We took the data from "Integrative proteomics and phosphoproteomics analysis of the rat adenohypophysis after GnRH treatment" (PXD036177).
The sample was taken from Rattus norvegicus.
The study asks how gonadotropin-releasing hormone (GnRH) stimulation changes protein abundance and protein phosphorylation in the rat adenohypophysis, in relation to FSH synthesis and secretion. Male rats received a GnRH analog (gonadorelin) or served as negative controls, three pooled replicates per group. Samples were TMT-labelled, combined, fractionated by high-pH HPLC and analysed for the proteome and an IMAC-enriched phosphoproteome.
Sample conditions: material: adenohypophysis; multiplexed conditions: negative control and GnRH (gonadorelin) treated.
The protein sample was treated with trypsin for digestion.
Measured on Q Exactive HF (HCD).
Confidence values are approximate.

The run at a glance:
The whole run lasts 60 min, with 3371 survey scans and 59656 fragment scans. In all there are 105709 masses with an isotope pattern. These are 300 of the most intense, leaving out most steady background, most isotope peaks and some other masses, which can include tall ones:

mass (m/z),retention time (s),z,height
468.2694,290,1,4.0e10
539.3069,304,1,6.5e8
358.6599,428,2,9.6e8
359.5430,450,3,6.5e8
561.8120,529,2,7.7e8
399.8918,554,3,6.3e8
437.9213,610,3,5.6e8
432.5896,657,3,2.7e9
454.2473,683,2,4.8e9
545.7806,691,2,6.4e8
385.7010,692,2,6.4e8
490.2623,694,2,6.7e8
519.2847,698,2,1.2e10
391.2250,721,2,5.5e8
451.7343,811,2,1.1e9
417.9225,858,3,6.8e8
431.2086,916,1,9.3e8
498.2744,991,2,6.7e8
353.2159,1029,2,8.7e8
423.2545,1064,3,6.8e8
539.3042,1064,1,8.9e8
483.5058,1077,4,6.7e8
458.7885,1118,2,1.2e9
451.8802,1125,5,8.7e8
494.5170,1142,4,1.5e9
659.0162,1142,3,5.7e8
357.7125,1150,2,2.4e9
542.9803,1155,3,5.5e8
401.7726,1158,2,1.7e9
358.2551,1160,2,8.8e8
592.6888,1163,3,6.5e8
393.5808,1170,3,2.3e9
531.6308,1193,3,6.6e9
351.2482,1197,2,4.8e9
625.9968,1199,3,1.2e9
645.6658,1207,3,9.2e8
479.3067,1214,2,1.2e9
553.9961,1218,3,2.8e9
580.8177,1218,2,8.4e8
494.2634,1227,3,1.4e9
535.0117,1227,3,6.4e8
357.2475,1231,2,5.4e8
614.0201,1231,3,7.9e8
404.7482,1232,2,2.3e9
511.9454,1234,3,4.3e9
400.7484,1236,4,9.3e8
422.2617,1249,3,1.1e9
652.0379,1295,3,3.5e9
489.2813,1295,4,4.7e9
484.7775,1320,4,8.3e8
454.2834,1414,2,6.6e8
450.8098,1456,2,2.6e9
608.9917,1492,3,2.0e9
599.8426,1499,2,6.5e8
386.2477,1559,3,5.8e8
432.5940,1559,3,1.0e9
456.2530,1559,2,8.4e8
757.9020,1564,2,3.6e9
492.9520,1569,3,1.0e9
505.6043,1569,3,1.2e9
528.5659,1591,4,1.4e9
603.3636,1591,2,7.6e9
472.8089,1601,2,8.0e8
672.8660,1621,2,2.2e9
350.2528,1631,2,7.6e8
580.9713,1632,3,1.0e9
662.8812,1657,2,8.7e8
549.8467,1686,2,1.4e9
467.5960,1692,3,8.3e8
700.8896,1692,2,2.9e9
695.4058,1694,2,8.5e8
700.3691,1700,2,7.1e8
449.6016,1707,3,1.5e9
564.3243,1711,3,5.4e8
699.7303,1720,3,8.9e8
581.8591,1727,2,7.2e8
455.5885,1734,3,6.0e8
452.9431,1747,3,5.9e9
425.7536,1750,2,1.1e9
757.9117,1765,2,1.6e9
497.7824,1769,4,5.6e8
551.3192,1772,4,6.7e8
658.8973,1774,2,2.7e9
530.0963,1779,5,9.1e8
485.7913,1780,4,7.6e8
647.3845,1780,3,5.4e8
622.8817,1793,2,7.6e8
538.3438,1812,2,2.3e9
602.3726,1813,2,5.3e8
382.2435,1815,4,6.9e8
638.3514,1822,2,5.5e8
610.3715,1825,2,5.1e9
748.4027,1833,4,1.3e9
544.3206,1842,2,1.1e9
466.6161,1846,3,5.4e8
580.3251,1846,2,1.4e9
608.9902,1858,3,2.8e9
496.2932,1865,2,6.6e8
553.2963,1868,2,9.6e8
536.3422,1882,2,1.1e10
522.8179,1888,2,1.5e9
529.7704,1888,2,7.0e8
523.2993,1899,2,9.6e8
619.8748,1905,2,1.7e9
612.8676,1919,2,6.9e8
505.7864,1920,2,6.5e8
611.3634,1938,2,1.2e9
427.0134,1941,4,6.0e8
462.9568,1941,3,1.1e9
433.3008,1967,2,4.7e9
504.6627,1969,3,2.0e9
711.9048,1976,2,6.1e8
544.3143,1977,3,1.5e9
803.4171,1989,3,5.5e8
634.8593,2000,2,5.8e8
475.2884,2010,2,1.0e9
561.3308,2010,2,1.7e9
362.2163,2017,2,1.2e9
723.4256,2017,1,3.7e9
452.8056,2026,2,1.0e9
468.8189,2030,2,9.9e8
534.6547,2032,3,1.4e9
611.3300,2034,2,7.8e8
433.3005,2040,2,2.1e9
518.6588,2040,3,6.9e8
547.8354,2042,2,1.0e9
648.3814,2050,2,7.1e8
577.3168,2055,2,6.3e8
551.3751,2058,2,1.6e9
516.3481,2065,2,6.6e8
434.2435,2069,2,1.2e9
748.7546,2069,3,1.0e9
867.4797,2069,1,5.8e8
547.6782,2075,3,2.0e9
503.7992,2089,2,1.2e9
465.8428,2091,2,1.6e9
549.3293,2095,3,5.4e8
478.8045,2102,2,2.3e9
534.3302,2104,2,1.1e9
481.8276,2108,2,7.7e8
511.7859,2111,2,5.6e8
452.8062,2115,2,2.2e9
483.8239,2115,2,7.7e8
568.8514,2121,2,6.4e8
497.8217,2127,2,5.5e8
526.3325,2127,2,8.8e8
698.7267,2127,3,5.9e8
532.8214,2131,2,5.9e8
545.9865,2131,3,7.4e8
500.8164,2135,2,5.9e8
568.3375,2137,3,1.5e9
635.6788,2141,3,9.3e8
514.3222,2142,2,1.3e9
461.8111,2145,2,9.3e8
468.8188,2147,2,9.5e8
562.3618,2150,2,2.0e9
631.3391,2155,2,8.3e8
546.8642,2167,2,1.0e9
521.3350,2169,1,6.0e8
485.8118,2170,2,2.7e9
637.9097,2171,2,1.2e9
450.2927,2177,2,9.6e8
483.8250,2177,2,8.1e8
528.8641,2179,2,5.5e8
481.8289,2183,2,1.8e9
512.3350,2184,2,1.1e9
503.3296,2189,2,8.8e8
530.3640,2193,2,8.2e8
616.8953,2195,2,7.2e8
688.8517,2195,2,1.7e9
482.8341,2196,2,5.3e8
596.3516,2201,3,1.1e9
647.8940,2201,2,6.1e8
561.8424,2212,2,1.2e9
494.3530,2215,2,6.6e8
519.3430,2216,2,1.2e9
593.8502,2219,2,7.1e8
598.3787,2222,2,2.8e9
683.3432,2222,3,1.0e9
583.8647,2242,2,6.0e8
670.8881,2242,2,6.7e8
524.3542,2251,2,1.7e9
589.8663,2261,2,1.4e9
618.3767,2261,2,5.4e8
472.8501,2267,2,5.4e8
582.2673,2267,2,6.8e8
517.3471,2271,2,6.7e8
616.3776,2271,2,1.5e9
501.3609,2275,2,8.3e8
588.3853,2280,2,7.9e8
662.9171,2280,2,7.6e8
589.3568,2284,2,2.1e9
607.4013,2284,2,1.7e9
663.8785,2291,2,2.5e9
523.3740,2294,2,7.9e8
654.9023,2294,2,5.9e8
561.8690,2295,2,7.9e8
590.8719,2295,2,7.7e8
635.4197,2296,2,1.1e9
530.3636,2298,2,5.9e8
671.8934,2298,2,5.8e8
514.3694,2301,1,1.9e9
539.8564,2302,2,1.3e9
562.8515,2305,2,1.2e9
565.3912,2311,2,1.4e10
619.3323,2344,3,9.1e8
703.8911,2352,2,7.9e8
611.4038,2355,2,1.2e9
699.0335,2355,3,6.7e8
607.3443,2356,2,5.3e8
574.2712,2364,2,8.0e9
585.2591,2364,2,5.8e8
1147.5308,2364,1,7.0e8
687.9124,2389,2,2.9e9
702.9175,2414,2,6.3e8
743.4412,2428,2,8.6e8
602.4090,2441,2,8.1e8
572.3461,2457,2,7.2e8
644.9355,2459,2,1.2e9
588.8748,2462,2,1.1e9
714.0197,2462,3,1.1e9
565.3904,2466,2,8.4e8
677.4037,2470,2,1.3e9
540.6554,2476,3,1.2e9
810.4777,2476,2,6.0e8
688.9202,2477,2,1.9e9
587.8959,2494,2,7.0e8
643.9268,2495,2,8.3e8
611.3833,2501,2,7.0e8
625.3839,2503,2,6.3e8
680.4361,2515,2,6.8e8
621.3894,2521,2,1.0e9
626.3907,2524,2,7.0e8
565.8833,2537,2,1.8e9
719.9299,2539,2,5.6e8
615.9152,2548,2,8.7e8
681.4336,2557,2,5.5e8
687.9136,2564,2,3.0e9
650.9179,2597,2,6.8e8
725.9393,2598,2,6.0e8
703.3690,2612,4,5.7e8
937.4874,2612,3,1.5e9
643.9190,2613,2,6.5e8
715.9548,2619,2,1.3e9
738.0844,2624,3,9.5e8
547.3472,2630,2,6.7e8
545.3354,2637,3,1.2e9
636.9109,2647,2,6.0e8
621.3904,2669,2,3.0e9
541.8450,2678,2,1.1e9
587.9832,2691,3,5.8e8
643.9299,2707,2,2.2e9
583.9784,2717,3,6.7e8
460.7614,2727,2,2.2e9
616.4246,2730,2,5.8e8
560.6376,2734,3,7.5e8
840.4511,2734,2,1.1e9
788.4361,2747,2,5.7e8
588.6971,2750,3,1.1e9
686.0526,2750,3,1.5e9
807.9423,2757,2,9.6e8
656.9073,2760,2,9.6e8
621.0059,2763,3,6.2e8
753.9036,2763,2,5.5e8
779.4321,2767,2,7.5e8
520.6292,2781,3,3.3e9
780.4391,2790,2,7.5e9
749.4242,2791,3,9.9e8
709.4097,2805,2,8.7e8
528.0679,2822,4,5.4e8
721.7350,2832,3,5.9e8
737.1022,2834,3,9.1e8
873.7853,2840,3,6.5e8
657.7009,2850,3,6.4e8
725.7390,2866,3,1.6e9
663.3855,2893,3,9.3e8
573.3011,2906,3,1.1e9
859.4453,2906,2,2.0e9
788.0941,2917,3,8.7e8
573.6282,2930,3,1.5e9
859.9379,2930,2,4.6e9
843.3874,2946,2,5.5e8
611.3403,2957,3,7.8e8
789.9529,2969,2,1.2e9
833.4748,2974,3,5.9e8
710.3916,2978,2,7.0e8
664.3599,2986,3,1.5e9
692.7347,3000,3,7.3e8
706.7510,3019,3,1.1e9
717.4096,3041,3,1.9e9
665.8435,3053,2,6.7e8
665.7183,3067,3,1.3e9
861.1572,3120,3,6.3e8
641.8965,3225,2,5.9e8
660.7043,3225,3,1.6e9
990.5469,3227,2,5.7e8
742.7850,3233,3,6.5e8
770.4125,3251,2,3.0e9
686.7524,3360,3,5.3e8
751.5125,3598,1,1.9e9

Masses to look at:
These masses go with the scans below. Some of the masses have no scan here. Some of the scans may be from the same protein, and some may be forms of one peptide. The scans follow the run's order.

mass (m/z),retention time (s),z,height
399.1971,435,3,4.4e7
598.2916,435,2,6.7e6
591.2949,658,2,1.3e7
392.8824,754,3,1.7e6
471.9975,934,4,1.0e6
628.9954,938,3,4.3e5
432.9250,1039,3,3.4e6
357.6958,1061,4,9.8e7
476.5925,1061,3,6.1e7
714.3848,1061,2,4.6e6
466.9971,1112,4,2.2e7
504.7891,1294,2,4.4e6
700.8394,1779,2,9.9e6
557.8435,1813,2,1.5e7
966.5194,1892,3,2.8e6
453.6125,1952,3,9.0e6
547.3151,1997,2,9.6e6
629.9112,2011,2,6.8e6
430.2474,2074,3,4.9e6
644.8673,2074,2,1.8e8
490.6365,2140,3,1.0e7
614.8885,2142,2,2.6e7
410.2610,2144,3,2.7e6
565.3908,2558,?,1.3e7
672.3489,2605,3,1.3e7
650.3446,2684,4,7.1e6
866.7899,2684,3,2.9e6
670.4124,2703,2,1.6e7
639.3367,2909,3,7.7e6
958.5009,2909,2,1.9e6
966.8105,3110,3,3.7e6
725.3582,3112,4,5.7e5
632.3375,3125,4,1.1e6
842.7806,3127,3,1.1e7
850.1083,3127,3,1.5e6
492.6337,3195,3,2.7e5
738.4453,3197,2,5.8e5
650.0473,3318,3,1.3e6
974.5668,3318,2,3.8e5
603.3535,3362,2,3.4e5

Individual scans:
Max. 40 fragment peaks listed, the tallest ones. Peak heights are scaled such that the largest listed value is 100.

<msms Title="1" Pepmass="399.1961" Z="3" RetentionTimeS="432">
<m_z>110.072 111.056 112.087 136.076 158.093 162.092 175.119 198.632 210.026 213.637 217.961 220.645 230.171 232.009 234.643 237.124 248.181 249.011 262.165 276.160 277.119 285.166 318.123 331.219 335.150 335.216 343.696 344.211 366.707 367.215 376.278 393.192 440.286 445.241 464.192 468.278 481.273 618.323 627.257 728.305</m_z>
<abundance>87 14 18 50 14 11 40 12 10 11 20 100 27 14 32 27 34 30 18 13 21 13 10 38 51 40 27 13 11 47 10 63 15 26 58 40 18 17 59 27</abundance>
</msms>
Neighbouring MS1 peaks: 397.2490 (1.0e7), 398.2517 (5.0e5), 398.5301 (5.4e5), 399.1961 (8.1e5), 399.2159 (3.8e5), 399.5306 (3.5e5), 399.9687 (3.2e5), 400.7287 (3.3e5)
Fragment annotation: y1 (175.119); y2 (335.150); y3 (464.192); y4 (627.257); y5 (728.305); b1 (331.219); b2 (468.278); b2++ (234.643); b3++ (285.166); y1-NH3 (158.093); y2-NH3 (318.123); b3-H2O++ (276.160); a2 (440.286); precursor-H2O+++ (393.192); imm H (110.072); imm R-NH3 (112.087); imm Y (136.076); cleaved tag (230.171)
Peptide: (tmt)-THTYEC(cam)R
Confidence: very strong, 99%
Other candidates: nothing close

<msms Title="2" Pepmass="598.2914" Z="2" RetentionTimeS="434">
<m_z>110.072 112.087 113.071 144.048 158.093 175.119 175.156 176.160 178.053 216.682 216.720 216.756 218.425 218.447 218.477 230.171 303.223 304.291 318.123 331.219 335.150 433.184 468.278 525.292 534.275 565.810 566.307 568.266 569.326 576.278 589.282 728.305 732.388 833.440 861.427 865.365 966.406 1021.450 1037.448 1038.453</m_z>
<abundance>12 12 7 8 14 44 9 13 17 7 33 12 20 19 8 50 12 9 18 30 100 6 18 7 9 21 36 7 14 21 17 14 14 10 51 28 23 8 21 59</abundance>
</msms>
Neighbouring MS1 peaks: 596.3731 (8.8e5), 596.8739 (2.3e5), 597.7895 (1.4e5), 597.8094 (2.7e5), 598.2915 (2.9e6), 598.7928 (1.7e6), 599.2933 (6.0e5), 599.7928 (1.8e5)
Same neutral mass as scan 1, in a different charge state and at about the same time. Shared peaks include that scan's b1, b2, y1, y2 and y5.
Fragment annotation: y1 (175.119); y2 (335.150); y5 (728.305); y6 (865.365); y6++ (433.184); b1 (331.219); b2 (468.278); b3 (569.326); b4 (732.388); b5 (861.427); b6 (1021.450); y1-NH3 (158.093); y2-NH3 (318.123); a1 (303.223); a5 (833.440); precursor-H2O++ (589.282); imm H (110.072); imm R-NH3 (112.087); cleaved tag (230.171)
Peptide: (tmt)-THTYEC(cam)R
Confidence: very strong, 99%
Other candidates: nothing close

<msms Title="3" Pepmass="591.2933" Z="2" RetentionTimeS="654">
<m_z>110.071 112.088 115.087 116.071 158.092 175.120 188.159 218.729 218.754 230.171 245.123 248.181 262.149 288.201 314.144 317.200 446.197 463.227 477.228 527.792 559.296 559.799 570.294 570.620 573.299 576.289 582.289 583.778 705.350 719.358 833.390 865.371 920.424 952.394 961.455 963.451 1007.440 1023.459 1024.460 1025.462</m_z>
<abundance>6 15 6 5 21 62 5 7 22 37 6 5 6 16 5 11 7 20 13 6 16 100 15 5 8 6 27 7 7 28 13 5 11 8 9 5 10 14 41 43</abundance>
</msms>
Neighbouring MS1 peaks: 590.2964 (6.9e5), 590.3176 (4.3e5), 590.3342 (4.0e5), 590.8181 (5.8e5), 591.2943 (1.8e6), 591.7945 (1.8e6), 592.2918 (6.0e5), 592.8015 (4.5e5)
Fragment annotation: y1 (175.120); y2 (262.149); y4 (463.227); y6 (705.350); y7 (865.371); b1 (317.200); b2 (477.228); b4 (719.358); b5 (833.390); b6 (920.424); b7 (1007.440); y1-NH3 (158.092); y2-NH3 (245.123); y4-NH3 (446.197); precursor-H2O++ (582.289); imm R-NH3 (112.088); cleaved tag (230.171)
Peptide: (tmt)-SC(cam)LENSSR
Confidence: very strong, 99%
Other candidates: nothing close

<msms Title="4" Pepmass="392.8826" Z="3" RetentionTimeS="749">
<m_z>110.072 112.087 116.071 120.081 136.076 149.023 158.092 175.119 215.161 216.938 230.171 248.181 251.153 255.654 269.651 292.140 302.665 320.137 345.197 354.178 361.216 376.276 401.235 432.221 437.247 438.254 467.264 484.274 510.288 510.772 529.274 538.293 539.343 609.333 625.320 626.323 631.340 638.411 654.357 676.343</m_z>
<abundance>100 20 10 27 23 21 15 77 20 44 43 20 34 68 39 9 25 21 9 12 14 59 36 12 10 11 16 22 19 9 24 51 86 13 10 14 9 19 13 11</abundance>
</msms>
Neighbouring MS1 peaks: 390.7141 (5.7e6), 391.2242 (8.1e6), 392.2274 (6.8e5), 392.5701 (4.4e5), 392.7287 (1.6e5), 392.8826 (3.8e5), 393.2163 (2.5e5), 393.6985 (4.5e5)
Fragment annotation: y1 (175.119); y3 (432.221); y4 (529.274); y5 (676.343); b2++ (251.153); b5++ (437.247); y1-NH3 (158.092); b2-NH3 (484.274); b3-NH3 (631.340); imm R-NH3 (112.087); imm F (120.081); cleaved tag (230.171)
Peptide: (tmt)-RDFPQER
Confidence: very strong, 98%
Other candidates: nothing close

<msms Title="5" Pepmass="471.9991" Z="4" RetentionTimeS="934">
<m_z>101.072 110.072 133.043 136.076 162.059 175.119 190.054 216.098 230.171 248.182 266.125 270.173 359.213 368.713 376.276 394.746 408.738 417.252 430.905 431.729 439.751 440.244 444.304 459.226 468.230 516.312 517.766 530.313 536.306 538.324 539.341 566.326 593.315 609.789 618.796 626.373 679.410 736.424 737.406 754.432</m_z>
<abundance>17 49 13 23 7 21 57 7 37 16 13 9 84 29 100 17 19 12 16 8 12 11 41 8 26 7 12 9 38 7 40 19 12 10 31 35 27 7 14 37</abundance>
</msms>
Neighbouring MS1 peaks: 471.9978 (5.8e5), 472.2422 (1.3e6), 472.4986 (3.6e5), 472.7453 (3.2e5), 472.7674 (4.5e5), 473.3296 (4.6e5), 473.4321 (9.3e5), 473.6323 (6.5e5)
Fragment annotation: y1 (376.276); y2 (536.306); b6++ (468.230); b7++ (517.766); b9++ (618.796); b6-H2O++ (459.226); b9-H2O++ (609.789); imm H (110.072); imm C(cam) (133.043); cleaved tag (230.171)
Peptide: (tmt)-HSNHTEVSDLC(cam)K(tmt)
Confidence: strong, 90%
Other candidates: nothing close

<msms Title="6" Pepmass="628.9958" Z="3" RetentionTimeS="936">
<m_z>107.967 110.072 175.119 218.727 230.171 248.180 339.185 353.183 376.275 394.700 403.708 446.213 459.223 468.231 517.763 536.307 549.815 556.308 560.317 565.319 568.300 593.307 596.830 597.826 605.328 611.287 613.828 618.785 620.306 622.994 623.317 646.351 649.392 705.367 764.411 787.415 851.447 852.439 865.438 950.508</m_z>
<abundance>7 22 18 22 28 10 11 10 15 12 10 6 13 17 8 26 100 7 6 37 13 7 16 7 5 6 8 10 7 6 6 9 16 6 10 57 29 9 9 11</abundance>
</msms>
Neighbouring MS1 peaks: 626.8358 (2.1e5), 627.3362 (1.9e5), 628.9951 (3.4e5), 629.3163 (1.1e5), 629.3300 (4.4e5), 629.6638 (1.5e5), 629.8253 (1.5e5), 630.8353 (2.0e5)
The same neutral mass as scan 5, at another charge and at about the same time. Recurring here: scan 5's b6++, b7++, b9++, y1 and y2.
Fragment annotation: y1 (376.275); y2 (536.307); y3 (649.392); y4 (764.411); y5 (851.447); y6 (950.508); b3 (568.300); b4 (705.367); b4++ (353.183); b5++ (403.708); b6++ (468.231); b7++ (517.763); b9++ (618.785); b5-H2O++ (394.700); b6-H2O++ (459.223); precursor-H2O+++ (622.994); precursor-NH3+++ (623.317); imm H (110.072); cleaved tag (230.171)
Peptide: (tmt)-HSNHTEVSDLC(cam)K(tmt)
Confidence: very strong, 99%
Other candidates: nothing close

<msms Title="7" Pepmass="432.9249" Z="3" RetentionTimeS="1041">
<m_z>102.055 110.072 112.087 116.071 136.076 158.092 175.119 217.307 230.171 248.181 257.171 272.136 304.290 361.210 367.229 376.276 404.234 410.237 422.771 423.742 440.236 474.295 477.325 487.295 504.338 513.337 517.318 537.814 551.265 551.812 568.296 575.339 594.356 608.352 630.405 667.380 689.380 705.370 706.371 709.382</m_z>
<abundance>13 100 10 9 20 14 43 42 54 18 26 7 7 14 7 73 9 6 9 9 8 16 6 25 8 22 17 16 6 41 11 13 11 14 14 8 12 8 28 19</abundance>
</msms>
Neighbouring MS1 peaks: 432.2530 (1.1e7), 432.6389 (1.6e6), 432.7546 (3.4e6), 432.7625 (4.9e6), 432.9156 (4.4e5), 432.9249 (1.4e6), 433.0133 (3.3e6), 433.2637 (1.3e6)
Fragment annotation: y1 (175.119); y3 (440.236); y4 (568.296); b2 (404.234); b3 (517.318); b4 (630.405); y1-NH3 (158.092); y4-NH3 (551.265); imm H (110.072); imm R-NH3 (112.087); cleaved tag (230.171)
Peptide: (tmt)-SSILVQHQR
Confidence: strong, 85%
Other candidates: another sequence or form, very weak, 15%

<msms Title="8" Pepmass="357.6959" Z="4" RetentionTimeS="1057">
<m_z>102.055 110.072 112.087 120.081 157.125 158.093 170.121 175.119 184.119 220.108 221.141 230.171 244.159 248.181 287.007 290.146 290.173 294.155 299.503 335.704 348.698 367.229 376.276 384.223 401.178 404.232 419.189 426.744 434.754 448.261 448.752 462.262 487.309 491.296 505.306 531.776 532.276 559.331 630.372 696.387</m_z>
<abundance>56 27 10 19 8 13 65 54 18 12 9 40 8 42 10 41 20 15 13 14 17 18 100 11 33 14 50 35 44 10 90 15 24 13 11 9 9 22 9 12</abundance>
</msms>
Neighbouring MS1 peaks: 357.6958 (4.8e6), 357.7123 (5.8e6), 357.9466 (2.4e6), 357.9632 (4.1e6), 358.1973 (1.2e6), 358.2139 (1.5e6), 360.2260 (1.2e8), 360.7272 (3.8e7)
Fragment annotation: y1 (175.119); y2 (290.146); y3 (419.189); y4 (532.276); b1 (367.229); b1++ (184.119); b3++ (335.704); b5++ (448.752); b5+++ (299.503); y1-NH3 (158.093); y3-H2O (401.178); imm E (102.055); imm H (110.072); imm R-NH3 (112.087); imm F (120.081); cleaved tag (230.171)
Peptide: (tmt)-HFRPELEDR
Confidence: very strong, 99%
Other candidates: nothing close

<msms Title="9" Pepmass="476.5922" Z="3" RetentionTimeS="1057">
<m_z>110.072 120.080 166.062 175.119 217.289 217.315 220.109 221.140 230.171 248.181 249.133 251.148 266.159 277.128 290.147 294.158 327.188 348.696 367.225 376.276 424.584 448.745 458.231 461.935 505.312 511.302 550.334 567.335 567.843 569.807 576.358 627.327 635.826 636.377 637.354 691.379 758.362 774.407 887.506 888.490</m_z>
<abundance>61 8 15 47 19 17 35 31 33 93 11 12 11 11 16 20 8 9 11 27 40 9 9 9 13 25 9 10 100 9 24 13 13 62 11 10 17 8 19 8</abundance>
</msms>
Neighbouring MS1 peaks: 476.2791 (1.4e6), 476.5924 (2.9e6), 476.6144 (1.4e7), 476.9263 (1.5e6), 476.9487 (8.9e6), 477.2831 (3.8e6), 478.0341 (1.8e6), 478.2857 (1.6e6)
Same neutral mass as scan 8, in a different charge state and at about the same time. Recurring here: scan 8's b1, b5++, y1 and y2.
Fragment annotation: y1 (175.119); y2 (290.147); y6 (758.362); b1 (367.225); b5++ (448.745); b7++ (569.807); b8++ (627.327); b3-NH3++ (327.188); imm H (110.072); imm F (120.080); cleaved tag (230.171)
Peptide: (tmt)-HFRPELEDR
Confidence: very strong, 99%
Other candidates: nothing close

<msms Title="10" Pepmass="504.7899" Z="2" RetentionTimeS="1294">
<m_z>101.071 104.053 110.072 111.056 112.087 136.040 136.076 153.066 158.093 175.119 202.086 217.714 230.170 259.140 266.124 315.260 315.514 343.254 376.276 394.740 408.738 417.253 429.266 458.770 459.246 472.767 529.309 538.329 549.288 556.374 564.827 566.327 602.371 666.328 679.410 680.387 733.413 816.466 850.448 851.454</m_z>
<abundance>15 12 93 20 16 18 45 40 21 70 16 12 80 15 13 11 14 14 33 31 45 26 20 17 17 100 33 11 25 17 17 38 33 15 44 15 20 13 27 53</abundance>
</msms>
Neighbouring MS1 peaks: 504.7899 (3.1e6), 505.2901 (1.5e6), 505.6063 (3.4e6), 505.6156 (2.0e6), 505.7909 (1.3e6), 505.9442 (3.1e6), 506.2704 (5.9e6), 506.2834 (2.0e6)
Fragment annotation: y1 (175.119); y6 (666.328); b1 (343.254); b4 (602.371); b5 (733.413); y1-NH3 (158.093); y2-NH3 (259.140); a1 (315.260); imm M (104.053); imm R-NH3 (112.087); cleaved tag (230.170)
Peptide: (tmt)-LTSAMTR
Confidence: strong, 95%
Other candidates: nothing close

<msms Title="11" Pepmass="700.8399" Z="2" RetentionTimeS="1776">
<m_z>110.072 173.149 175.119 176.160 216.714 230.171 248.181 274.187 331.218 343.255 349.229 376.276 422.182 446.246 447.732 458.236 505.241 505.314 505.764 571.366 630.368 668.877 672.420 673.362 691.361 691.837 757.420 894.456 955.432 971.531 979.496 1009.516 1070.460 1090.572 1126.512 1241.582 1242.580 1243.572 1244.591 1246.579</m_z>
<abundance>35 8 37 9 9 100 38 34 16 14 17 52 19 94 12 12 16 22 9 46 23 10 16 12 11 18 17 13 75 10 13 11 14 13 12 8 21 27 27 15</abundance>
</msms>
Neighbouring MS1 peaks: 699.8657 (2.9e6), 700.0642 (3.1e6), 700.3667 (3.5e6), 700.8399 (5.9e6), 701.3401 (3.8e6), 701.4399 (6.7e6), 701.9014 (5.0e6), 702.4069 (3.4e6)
Fragment annotation: y1 (175.119); y8 (955.432); y9 (1070.460); b1 (331.218); b2 (446.246); precursor-H2O++ (691.837); cleaved tag (230.171)
Peptide: (tmt)-TDGFSLDTC(cam)R
Confidence: strong, 90%
Other candidates: nothing close

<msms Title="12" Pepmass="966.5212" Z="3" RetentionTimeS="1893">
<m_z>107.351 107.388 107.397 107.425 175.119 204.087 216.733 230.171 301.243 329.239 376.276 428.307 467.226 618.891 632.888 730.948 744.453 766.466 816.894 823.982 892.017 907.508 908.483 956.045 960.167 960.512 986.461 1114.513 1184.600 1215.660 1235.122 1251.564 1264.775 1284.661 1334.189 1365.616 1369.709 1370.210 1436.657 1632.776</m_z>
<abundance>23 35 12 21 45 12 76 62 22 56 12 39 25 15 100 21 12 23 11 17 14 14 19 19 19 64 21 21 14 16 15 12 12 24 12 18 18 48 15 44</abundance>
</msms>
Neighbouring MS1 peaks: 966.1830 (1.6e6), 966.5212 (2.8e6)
Fragment annotation: y1 (175.119); y3 (467.226); y7 (986.461); y8 (1114.513); y10 (1365.616); y11 (1436.657); y13 (1632.776); y13++ (816.894); y17++ (1184.600); y18++ (1235.122); y19++ (1284.661); b1 (329.239); b2 (428.307); b5 (744.453); b6 (907.508); b7 (1264.775); b7++ (632.888); b9++ (730.948); b10++ (766.466); b12++ (892.017); b13++ (956.045); b17++ (1215.660); a1 (301.243); precursor-NH3+++ (960.512); cleaved tag (230.171)
Peptide: (tmt)-VVTTNYK(tmt)PVANHQYNIEYER via the M+1 peak
Confidence: very strong, 99%
Other candidates: nothing close

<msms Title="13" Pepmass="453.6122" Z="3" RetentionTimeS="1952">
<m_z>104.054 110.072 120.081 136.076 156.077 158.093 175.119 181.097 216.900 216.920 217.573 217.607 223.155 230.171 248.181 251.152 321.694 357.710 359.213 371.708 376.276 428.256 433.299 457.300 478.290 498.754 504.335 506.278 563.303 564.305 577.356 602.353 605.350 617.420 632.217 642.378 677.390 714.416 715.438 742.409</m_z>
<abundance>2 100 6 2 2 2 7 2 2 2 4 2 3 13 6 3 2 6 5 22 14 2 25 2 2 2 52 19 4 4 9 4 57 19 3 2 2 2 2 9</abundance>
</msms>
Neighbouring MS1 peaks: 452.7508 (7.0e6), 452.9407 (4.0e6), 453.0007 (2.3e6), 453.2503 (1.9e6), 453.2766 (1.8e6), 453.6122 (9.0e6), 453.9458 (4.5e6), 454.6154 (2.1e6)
Fragment annotation: y1 (376.276); y2 (433.299); y3 (504.335); y4 (617.420); b1 (359.213); b2 (506.278); b3 (605.350); b4 (742.409); b4++ (371.708); a2 (478.290); a3 (577.356); a4 (714.416); int HL-CO (223.155); int HL (251.152); imm H (110.072); imm F (120.081); cleaved tag (230.171)
Peptide: (tmt)-EFVHLAGK(tmt)
Confidence: very strong, 99%
Other candidates: nothing close

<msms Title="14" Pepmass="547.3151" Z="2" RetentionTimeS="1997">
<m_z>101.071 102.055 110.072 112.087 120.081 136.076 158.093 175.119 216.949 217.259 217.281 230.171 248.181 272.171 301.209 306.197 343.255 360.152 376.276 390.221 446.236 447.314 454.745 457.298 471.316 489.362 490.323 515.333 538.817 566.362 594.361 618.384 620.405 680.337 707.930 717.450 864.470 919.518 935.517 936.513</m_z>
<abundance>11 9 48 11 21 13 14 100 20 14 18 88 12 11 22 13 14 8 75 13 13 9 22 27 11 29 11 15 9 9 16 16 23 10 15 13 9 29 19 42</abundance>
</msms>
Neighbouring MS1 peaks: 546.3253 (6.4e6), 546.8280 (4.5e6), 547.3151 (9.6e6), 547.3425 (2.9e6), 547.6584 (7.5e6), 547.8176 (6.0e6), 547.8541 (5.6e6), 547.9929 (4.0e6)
Fragment annotation: y1 (175.119); y6 (680.337); b1 (301.209); b3 (471.316); b4 (618.384); b5 (717.450); b7 (919.518); y1-NH3 (158.093); y3-NH3 (360.152); imm R-NH3 (112.087); imm F (120.081); cleaved tag (230.171)
Peptide: (tmt)-ALGFVSDR
Confidence: very strong, 99%
Other candidates: nothing close

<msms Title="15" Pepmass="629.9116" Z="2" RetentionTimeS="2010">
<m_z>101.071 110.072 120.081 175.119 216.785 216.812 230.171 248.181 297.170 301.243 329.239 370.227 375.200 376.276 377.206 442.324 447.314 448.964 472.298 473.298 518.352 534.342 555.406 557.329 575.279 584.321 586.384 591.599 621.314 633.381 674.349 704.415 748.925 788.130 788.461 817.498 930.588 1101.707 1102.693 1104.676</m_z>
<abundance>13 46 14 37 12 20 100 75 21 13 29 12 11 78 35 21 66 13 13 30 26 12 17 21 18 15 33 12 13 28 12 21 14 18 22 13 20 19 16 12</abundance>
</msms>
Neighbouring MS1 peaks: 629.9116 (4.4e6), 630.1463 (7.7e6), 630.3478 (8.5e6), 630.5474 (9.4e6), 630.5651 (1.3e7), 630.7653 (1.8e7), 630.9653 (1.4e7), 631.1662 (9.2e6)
Fragment annotation: y1 (376.276); y3 (633.381); y4 (704.415); y5 (817.498); y6 (930.588); b1 (329.239); b2 (442.324); b3 (555.406); a1 (301.243); imm Q (101.071); cleaved tag (230.171)
Peptide: (tmt)-VLIAQEK(tmt)
Confidence: very strong, 99%
Other candidates: nothing close

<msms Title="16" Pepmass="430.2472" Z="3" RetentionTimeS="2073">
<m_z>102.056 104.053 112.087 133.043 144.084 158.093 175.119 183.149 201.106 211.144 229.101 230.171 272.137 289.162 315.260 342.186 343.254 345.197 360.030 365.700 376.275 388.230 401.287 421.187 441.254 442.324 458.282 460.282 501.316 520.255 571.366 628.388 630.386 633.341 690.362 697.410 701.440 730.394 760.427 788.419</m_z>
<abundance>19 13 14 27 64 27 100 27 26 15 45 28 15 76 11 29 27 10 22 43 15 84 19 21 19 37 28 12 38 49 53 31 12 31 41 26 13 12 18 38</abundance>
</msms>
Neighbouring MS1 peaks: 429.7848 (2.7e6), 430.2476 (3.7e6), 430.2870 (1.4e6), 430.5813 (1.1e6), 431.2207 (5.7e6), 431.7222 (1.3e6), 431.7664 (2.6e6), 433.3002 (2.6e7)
Fragment annotation: y1 (175.119); y3 (289.162); y4 (388.230); y5 (501.316); b1 (343.254); b2 (442.324); b3 (571.366); b4 (628.388); b5 (788.419); y1-NH3 (158.093); y3-NH3 (272.137); a1 (315.260); a5 (760.427); imm E (102.056); imm R-NH3 (112.087); imm C(cam) (133.043); cleaved tag (230.171)
Peptide: (tmt)-LVEGC(cam)LVGGR
Confidence: very strong, 99%
Other candidates: nothing close

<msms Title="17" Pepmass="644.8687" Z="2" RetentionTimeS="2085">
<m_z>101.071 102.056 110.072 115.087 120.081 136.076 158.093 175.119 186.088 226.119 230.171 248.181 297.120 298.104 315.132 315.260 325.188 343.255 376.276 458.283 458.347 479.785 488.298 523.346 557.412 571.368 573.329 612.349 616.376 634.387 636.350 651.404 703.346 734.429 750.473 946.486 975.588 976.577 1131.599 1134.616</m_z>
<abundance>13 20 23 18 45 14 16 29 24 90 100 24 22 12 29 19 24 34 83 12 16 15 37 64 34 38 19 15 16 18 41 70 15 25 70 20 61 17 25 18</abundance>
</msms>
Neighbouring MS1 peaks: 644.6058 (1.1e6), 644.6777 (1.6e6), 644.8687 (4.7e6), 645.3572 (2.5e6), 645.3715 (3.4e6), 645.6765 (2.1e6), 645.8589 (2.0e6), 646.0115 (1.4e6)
The same neutral mass as scan 16, in a different charge state and at about the same time. The peaks in common include scan 16's b1, b3 and y1.
Fragment annotation: y1 (175.119); y9 (946.486); b1 (343.255); b3 (571.368); y1-NH3 (158.093); a1 (315.260); precursor-NH3++ (636.350); imm E (102.056); cleaved tag (230.171)
Peptide: (tmt)-LVEGC(cam)LVGGR
Confidence: weak, 55%
Other candidates: (tmt)-LVELTEEAR, very weak, 35%
Another sequence also explains some of the peaks.

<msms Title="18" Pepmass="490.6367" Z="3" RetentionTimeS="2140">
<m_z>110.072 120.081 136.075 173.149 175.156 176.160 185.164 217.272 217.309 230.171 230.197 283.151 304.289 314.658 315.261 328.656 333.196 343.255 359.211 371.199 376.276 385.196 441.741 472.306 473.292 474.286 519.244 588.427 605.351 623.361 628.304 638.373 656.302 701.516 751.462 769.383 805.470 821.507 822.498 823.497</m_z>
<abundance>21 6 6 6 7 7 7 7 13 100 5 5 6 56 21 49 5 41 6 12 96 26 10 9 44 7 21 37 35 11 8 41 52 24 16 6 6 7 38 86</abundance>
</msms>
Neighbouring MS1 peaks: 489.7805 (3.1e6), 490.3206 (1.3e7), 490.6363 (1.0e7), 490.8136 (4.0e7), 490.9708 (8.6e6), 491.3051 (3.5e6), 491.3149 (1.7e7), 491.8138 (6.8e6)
Fragment annotation: y1 (376.276); y3 (588.427); y4 (701.516); b1 (359.211); b2 (519.244); b3 (656.302); b3++ (328.656); b4 (769.383); b4++ (385.196); b5++ (441.741); a3 (628.304); imm H (110.072); cleaved tag (230.171)
Peptide: (tmt)-EC(cam)HLLVLK(tmt)
Confidence: very strong, 99%
Other candidates: nothing close

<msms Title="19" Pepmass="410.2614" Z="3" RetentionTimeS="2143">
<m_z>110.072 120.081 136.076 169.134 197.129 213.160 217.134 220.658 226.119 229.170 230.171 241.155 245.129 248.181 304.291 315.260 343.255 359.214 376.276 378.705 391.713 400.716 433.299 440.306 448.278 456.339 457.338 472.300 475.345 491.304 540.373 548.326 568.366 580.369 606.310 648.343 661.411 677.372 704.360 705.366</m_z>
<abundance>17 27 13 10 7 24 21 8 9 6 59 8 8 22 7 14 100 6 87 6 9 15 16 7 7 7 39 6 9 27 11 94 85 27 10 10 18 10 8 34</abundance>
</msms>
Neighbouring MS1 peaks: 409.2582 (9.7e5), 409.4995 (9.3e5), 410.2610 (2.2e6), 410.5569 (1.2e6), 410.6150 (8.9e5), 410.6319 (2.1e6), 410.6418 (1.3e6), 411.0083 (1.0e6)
Fragment annotation: y1 (376.276); y2 (491.304); y3 (548.326); y4 (661.411); b1 (343.255); b2 (440.306); b3 (568.366); a1 (315.260); a3 (540.373); int PQ (226.119); cleaved tag (230.171)
Peptide: (tmt)-IPQIGDK(tmt)
Confidence: very strong, 99%
Other candidates: nothing close

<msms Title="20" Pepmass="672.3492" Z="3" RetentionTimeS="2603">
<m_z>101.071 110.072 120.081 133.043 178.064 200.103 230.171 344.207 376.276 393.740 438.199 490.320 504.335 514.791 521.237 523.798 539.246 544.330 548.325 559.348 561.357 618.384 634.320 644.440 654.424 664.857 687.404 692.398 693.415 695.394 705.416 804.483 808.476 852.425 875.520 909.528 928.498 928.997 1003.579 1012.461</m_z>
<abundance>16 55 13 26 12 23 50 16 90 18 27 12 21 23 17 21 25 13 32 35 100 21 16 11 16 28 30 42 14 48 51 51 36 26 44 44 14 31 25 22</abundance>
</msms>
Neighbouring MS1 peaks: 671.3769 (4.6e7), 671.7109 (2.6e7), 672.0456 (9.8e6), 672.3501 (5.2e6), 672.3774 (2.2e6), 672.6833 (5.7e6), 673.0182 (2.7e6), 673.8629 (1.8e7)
Fragment annotation: y1 (376.276); y2 (504.335); y3 (561.357); y4 (692.398); y5 (852.425); y6 (1012.461); b2 (490.320); b3 (618.384); b4 (705.416); b5 (804.483); b6 (875.520); b7 (1003.579); y3-NH3 (544.330); b4-H2O (687.404); int AQ (200.103); imm Q (101.071); imm F (120.081); imm C(cam) (133.043); cleaved tag (230.171)
Peptide: (tmt)-LFQSVAQC(cam)C(cam)MGQK(tmt)
Confidence: very strong, 99%
Other candidates: nothing close

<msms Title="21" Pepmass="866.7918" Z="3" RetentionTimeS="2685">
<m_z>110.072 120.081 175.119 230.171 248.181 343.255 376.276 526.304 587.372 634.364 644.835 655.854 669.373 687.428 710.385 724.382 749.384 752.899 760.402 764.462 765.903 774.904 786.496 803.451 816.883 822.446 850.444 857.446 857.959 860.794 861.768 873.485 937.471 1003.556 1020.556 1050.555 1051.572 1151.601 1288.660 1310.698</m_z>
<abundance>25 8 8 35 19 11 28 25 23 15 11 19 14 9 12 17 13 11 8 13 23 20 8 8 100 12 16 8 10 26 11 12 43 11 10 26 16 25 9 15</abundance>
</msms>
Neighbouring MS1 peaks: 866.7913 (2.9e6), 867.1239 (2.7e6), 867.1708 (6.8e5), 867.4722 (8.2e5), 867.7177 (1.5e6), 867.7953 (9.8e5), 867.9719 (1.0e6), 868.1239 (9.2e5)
Fragment annotation: y1 (376.276); y3 (634.364); y4 (749.384); y5 (850.444); y6 (937.471); y7 (1050.555); y8 (1151.601); y9 (1288.660); y9++ (644.835); b1 (343.255); b7++ (526.304); b9 (1310.698); b9++ (655.854); b10++ (724.382); b11++ (774.904); b11-H2O++ (765.903); b12-H2O++ (822.446); precursor-H2O+++ (860.794); imm H (110.072); cleaved tag (230.171)
Peptide: (tmt)-LLSHLEEMQHTISTDEEK(tmt)
Confidence: very strong, 99%
Other candidates: nothing close

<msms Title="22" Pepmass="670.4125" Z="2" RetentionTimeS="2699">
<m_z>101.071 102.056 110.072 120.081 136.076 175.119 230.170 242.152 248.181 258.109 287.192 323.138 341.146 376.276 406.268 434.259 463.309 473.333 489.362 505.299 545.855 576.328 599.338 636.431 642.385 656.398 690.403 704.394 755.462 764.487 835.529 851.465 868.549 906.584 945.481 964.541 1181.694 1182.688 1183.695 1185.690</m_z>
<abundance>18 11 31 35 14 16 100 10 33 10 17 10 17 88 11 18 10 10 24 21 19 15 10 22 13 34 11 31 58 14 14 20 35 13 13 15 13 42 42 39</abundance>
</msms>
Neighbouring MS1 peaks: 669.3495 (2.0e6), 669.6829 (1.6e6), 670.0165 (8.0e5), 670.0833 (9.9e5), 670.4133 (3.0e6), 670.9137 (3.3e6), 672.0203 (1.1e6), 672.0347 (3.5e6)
Fragment annotation: y1 (376.276); y2 (489.362); y3 (636.431); y4 (764.487); y5 (835.529); b1 (287.192); b2 (434.259); b3 (505.299); b4 (576.328); b5 (704.394); b6 (851.465); b7 (964.541); a2 (406.268); imm Q (101.071); imm F (120.081); cleaved tag (230.170)
Peptide: (tmt)-GFAAQFIK(tmt)
Confidence: very strong, 99%
Other candidates: nothing close

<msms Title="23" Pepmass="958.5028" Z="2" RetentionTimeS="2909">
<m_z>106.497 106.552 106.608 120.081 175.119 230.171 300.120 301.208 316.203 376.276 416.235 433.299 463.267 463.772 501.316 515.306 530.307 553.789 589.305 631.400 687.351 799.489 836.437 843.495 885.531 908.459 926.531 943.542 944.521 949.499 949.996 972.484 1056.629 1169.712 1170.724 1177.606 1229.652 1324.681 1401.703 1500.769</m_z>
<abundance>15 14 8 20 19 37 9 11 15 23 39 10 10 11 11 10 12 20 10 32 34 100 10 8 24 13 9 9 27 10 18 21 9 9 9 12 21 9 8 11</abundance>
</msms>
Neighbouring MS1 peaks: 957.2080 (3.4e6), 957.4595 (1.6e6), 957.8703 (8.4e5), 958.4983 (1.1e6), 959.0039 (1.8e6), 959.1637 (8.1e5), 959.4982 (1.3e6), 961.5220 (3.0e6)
Fragment annotation: y1 (175.119); y4 (530.307); y8 (944.521); y11 (1229.652); y13 (1401.703); y14 (1500.769); b1 (301.208); b2 (416.235); b3 (515.306); b5 (687.351); b8 (972.484); precursor-H2O++ (949.499); precursor-NH3++ (949.996); cleaved tag (230.171)
Peptide: (tmt)-ADVGDAVDTALEQLNR
Confidence: strong, 90%
Other candidates: nothing close

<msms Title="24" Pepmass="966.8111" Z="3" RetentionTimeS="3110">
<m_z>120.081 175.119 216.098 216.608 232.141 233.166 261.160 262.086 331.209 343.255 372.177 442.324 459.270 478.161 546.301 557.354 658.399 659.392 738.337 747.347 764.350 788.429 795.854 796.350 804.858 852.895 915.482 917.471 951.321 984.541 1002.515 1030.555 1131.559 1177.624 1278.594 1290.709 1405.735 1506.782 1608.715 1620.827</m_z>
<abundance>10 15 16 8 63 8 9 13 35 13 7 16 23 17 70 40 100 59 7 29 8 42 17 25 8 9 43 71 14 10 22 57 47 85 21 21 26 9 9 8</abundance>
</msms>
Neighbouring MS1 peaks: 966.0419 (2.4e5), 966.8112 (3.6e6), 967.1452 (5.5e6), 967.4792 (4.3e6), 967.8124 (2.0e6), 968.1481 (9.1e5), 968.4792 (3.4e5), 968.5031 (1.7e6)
Fragment annotation: y1 (175.119); y2 (232.141); y3 (331.209); y4 (459.270); y5 (546.301); y7 (788.429); y8 (917.471); y9 (1030.555); y10 (1177.624); y11 (1290.709); y12 (1405.735); y13 (1506.782); y14 (1620.827); b1 (343.255); b2 (442.324); b3 (557.354); b4 (658.399); b6 (915.482); b7 (1002.515); b8 (1131.559); b9 (1278.594); b12 (1608.715); int NT (216.098); int IF-CO (233.166); int IF (261.160); int M(ox)N (262.086); int LEE (372.177); int SEM(ox)N (478.161); imm F (120.081)
Peptide: (tmt)-IVDTPC(cam)SEM(ox)NTDIFLEEISQVGR
Confidence: very strong, 99%
Other candidates: nothing close

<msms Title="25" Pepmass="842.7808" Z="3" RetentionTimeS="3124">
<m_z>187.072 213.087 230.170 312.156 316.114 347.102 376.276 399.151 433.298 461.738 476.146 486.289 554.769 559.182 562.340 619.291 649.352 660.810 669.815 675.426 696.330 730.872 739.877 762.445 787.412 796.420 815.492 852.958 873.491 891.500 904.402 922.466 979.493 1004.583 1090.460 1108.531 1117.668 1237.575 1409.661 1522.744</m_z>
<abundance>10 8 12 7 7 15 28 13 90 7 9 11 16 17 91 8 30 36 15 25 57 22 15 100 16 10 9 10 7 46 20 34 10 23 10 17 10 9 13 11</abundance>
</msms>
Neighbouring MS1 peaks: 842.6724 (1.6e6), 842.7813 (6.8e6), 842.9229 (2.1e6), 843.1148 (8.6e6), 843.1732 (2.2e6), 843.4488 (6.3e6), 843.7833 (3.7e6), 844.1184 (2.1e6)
Fragment annotation: y1 (376.276); y2 (433.298); y3 (562.340); y4 (675.426); y6 (891.500); y7 (1004.583); y8 (1117.668); b4 (486.289); b5 (649.352); b7 (922.466); b8 (979.493); b9 (1108.531); b10 (1237.575); b12 (1409.661); b13 (1522.744); y6-H2O (873.491); int GE (187.072); int GEE (316.114); int C(cam)GE (347.102); int C(cam)GEE (476.146); cleaved tag (230.170)
Peptide: (tmt)-GAGAYIC(cam)GEETALIESIEGK(tmt)
Confidence: very strong, 99%
Other candidates: nothing close

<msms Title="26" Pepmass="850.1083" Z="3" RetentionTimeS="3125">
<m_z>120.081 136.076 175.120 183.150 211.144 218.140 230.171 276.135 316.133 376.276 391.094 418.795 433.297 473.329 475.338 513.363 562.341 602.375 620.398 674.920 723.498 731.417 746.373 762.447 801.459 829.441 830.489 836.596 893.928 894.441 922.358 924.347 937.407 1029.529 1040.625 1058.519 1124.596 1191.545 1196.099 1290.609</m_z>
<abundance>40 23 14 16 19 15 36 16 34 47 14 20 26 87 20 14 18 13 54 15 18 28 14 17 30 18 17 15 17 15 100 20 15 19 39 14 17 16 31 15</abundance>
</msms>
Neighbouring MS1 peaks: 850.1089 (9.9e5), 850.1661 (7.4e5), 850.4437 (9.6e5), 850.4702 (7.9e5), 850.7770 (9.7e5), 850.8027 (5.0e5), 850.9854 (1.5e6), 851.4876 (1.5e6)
Fragment annotation: y1 (376.276); y2 (433.297); y3 (562.341); y17-H2O++ (1058.519); imm Y (136.076); cleaved tag (230.171)
Peptide: (tmt)-GAGAYIC(cam)GEETALIESIEGK(tmt) plus a sodium ion in place of a proton (+21.982 Da), site not determined
Confidence: weak, 40%
Other candidates: another sequence or form, weak, 60%

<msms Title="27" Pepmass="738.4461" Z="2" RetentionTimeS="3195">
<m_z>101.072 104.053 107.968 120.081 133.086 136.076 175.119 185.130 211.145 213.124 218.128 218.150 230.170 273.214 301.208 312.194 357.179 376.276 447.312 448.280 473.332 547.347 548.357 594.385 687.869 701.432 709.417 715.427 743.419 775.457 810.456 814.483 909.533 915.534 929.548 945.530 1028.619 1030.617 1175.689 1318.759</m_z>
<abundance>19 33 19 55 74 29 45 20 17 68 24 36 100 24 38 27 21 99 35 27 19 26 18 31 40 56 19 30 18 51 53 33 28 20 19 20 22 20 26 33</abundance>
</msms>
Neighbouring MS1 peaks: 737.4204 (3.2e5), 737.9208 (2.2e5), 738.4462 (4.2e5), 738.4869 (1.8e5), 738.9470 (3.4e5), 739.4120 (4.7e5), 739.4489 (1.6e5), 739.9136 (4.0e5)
Fragment annotation: y1 (175.119); y7 (701.432); y9 (929.548); y10 (1028.619); y11 (1175.689); b1 (301.208); b2 (448.280); b3 (547.347); b5 (775.457); b8 (1030.617); a1 (273.214); imm F (120.081); cleaved tag (230.170)
Peptide: (tmt)-AFVIDLAALASR
Confidence: very strong, 99%
Other candidates: nothing close

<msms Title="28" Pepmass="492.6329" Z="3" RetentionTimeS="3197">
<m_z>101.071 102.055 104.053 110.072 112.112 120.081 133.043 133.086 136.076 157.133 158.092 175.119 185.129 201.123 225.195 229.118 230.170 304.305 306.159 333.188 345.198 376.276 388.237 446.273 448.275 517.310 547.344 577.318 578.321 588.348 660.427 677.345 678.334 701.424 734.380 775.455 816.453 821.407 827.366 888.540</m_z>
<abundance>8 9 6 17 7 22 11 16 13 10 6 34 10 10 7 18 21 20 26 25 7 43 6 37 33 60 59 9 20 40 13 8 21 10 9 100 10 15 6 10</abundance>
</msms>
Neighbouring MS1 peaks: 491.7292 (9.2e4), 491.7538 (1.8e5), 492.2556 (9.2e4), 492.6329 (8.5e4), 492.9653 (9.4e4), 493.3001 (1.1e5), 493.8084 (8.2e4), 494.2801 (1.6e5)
The same neutral mass as scan 27, at another charge and at about the same time. Recurring here: scan 27's b2, b3, b5, y1 and y7.
Fragment annotation: y1 (175.119); y3 (333.188); y4 (446.273); y5 (517.310); y6 (588.348); y7 (701.424); y8 (816.453); b2 (448.275); b3 (547.344); b4 (660.427); b5 (775.455); b6 (888.540); y1-NH3 (158.092); int LA-CO (157.133); int LA (185.129); int ID-CO (201.123); int ID (229.118); imm F (120.081); cleaved tag (230.170)
Peptide: (tmt)-AFVIDLAALASR
Confidence: very strong, 99%
Other candidates: nothing close

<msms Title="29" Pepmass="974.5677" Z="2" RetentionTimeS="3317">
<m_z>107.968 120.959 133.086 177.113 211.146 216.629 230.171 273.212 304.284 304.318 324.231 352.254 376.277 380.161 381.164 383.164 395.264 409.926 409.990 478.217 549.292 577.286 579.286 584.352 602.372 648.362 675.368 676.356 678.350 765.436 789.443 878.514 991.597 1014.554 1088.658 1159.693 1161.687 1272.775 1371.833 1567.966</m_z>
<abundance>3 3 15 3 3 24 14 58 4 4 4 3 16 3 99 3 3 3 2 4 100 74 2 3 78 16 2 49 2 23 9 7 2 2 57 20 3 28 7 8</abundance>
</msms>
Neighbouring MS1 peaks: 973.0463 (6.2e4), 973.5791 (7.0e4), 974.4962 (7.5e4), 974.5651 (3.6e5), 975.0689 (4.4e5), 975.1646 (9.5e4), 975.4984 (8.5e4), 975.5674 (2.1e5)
Fragment annotation: y1 (376.277); y3 (602.372); y4 (765.436); y5 (878.514); y6 (991.597); y7 (1088.658); y8 (1159.693); y9 (1272.775); y10 (1371.833); y12 (1567.966); b1 (381.164); b2 (478.217); b3 (577.286); b4 (676.356); b5 (789.443); a3 (549.292); a4 (648.362); int PL (211.146); int PLL (324.231); int LAPL (395.264); cleaved tag (230.171)
Peptide: (tmt)-C(triox)PVVLAPLLYPEK(tmt)
Confidence: strong, 90%
Other candidates: nothing close

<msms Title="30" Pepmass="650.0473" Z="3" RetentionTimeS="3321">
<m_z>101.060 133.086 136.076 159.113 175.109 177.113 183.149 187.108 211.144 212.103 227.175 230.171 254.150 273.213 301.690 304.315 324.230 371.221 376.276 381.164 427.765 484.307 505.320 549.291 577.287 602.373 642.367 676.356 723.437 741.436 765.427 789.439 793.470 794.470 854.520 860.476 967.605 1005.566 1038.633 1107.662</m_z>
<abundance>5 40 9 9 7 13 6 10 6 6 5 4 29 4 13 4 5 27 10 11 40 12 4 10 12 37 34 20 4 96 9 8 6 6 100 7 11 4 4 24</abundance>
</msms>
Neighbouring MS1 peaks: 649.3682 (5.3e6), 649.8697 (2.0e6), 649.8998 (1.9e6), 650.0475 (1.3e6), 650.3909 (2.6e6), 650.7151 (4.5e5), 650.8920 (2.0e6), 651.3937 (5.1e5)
Same neutral mass as scan 29, at another charge and at about the same time. The peaks in common include scan 29's b1, b3, b4, b5, y1 and y3.
Fragment annotation: y1 (376.276); y2 (505.320); y3 (602.373); y3++ (301.690); b1 (381.164); b3 (577.287); b4 (676.356); b5 (789.439); b6 (860.476); a3 (549.291); int PLL (324.230); imm Y (136.076); cleaved tag (230.171)
Peptide: (tmt)-C(triox)PVVLAPLLYPEK(tmt)
Confidence: strong, 90%
Other candidates: nothing close

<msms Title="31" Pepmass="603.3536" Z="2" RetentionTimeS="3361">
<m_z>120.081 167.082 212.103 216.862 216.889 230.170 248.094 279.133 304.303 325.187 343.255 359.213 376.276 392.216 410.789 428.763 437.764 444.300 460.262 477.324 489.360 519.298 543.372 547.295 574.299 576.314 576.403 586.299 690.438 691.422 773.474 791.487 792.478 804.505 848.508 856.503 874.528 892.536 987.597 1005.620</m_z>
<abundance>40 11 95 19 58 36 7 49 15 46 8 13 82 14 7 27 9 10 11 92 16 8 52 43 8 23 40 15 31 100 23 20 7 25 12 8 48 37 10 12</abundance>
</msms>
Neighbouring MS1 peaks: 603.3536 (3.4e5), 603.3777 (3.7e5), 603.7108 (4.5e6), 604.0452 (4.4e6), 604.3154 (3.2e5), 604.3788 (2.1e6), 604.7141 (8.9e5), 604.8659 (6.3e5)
Fragment annotation: none made
Peptide: no confident match

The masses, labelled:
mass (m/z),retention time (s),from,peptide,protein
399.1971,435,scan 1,(tmt)-THTYEC(cam)R,Polr2b
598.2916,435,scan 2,(tmt)-THTYEC(cam)R,Polr2b
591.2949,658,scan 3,(tmt)-SC(cam)LENSSR,Polr2b
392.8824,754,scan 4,(tmt)-RDFPQER,Cnot1
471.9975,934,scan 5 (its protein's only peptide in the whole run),(tmt)-HSNHTEVSDLC(cam)K(tmt),Dcp2 (rests on one peptide)
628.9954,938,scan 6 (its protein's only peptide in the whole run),(tmt)-HSNHTEVSDLC(cam)K(tmt),Dcp2 (rests on one peptide)
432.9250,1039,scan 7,(tmt)-SSILVQHQR,Znf24
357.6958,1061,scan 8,(tmt)-HFRPELEDR,Ndufv1
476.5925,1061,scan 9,(tmt)-HFRPELEDR,Ndufv1
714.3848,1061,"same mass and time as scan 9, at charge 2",(tmt)-HFRPELEDR,Ndufv1
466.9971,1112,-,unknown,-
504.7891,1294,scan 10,(tmt)-LTSAMTR,Arhgef1
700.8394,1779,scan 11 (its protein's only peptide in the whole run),(tmt)-TDGFSLDTC(cam)R,Capns2 (rests on one peptide)
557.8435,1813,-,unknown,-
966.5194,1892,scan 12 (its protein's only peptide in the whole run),(tmt)-VVTTNYK(tmt)PVANHQYNIEYER via the M+1 peak,Gtf2f2 (rests on one peptide)
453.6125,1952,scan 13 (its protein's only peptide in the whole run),(tmt)-EFVHLAGK(tmt),Gmeb2 (rests on one peptide)
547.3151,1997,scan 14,(tmt)-ALGFVSDR,Polr2b
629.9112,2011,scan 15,(tmt)-VLIAQEK(tmt),Polr2b
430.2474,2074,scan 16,(tmt)-LVEGC(cam)LVGGR,Ndufv1
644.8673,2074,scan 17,(tmt)-LVEGC(cam)LVGGR (uncertain),"Ndufv1, if the peptide is right"
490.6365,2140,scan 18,(tmt)-EC(cam)HLLVLK(tmt),Cnot1
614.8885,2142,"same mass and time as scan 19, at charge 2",(tmt)-IPQIGDK(tmt),Polr2b
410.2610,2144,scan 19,(tmt)-IPQIGDK(tmt),Polr2b
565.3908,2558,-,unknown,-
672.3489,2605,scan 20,(tmt)-LFQSVAQC(cam)C(cam)MGQK(tmt),Cnot1
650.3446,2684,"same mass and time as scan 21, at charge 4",(tmt)-LLSHLEEMQHTISTDEEK(tmt),Arhgef1
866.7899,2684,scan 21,(tmt)-LLSHLEEMQHTISTDEEK(tmt),Arhgef1
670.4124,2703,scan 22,(tmt)-GFAAQFIK(tmt),Cnot1
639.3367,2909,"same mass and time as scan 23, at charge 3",(tmt)-ADVGDAVDTALEQLNR,Chpf2
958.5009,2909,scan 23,(tmt)-ADVGDAVDTALEQLNR,Chpf2
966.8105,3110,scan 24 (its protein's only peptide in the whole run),(tmt)-IVDTPC(cam)SEM(ox)NTDIFLEEISQVGR,Npepl1 (rests on one peptide)
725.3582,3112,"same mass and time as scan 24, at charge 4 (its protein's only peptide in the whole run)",(tmt)-IVDTPC(cam)SEM(ox)NTDIFLEEISQVGR,Npepl1 (rests on one peptide)
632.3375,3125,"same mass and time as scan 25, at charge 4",(tmt)-GAGAYIC(cam)GEETALIESIEGK(tmt),Ndufv1
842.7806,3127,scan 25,(tmt)-GAGAYIC(cam)GEETALIESIEGK(tmt),Ndufv1
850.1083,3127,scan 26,"(tmt)-GAGAYIC(cam)GEETALIESIEGK(tmt), carrying a sodium ion in place of a proton (+21.982 Da) at an undetermined site (only a guess)","Ndufv1, if the peptide is right"
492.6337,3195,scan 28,(tmt)-AFVIDLAALASR,Cnot1
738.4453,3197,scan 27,(tmt)-AFVIDLAALASR,Cnot1
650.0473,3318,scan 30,(tmt)-C(triox)PVVLAPLLYPEK(tmt),Cnot1
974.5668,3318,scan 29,(tmt)-C(triox)PVVLAPLLYPEK(tmt),Cnot1
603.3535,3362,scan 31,unknown,-

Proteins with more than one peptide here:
- Scans 1, 2, 3, 14, 15 and 19: 5 peptides of DNA-directed RNA polymerase subunit beta (Polr2b, A6JCV0). These scans cover residues 193-199, 223-230, 275-282, 928-934 and 1132-1138 of its 1174 residues.
- Scans 4, 18, 20, 22, 27, 28, 29 and 30: 6 peptides of CCR4-NOT transcription complex, subunit 1 (Cnot1, G3V7M0). These scans cover residues 143-150, 212-231, 580-591, 1686-1693 and 2352-2364 of its 2376 residues.
- Scans 8, 9, 16 and 25: 3 peptides of NADH dehydrogenase [ubiquinone] flavoprotein 1, mitochondrial (Ndufv1, A0A8I6ALF5). These scans cover residues 138-147, 200-219 and 441-449 of its 464 residues. Scans 17 and 26 may belong here too.
- Scans 10 and 21: 2 peptides of Rho guanine nucleotide exchange factor 1 (Arhgef1, Q9Z1I6). These scans cover residues 195-212 and 708-714 of its 919 residues.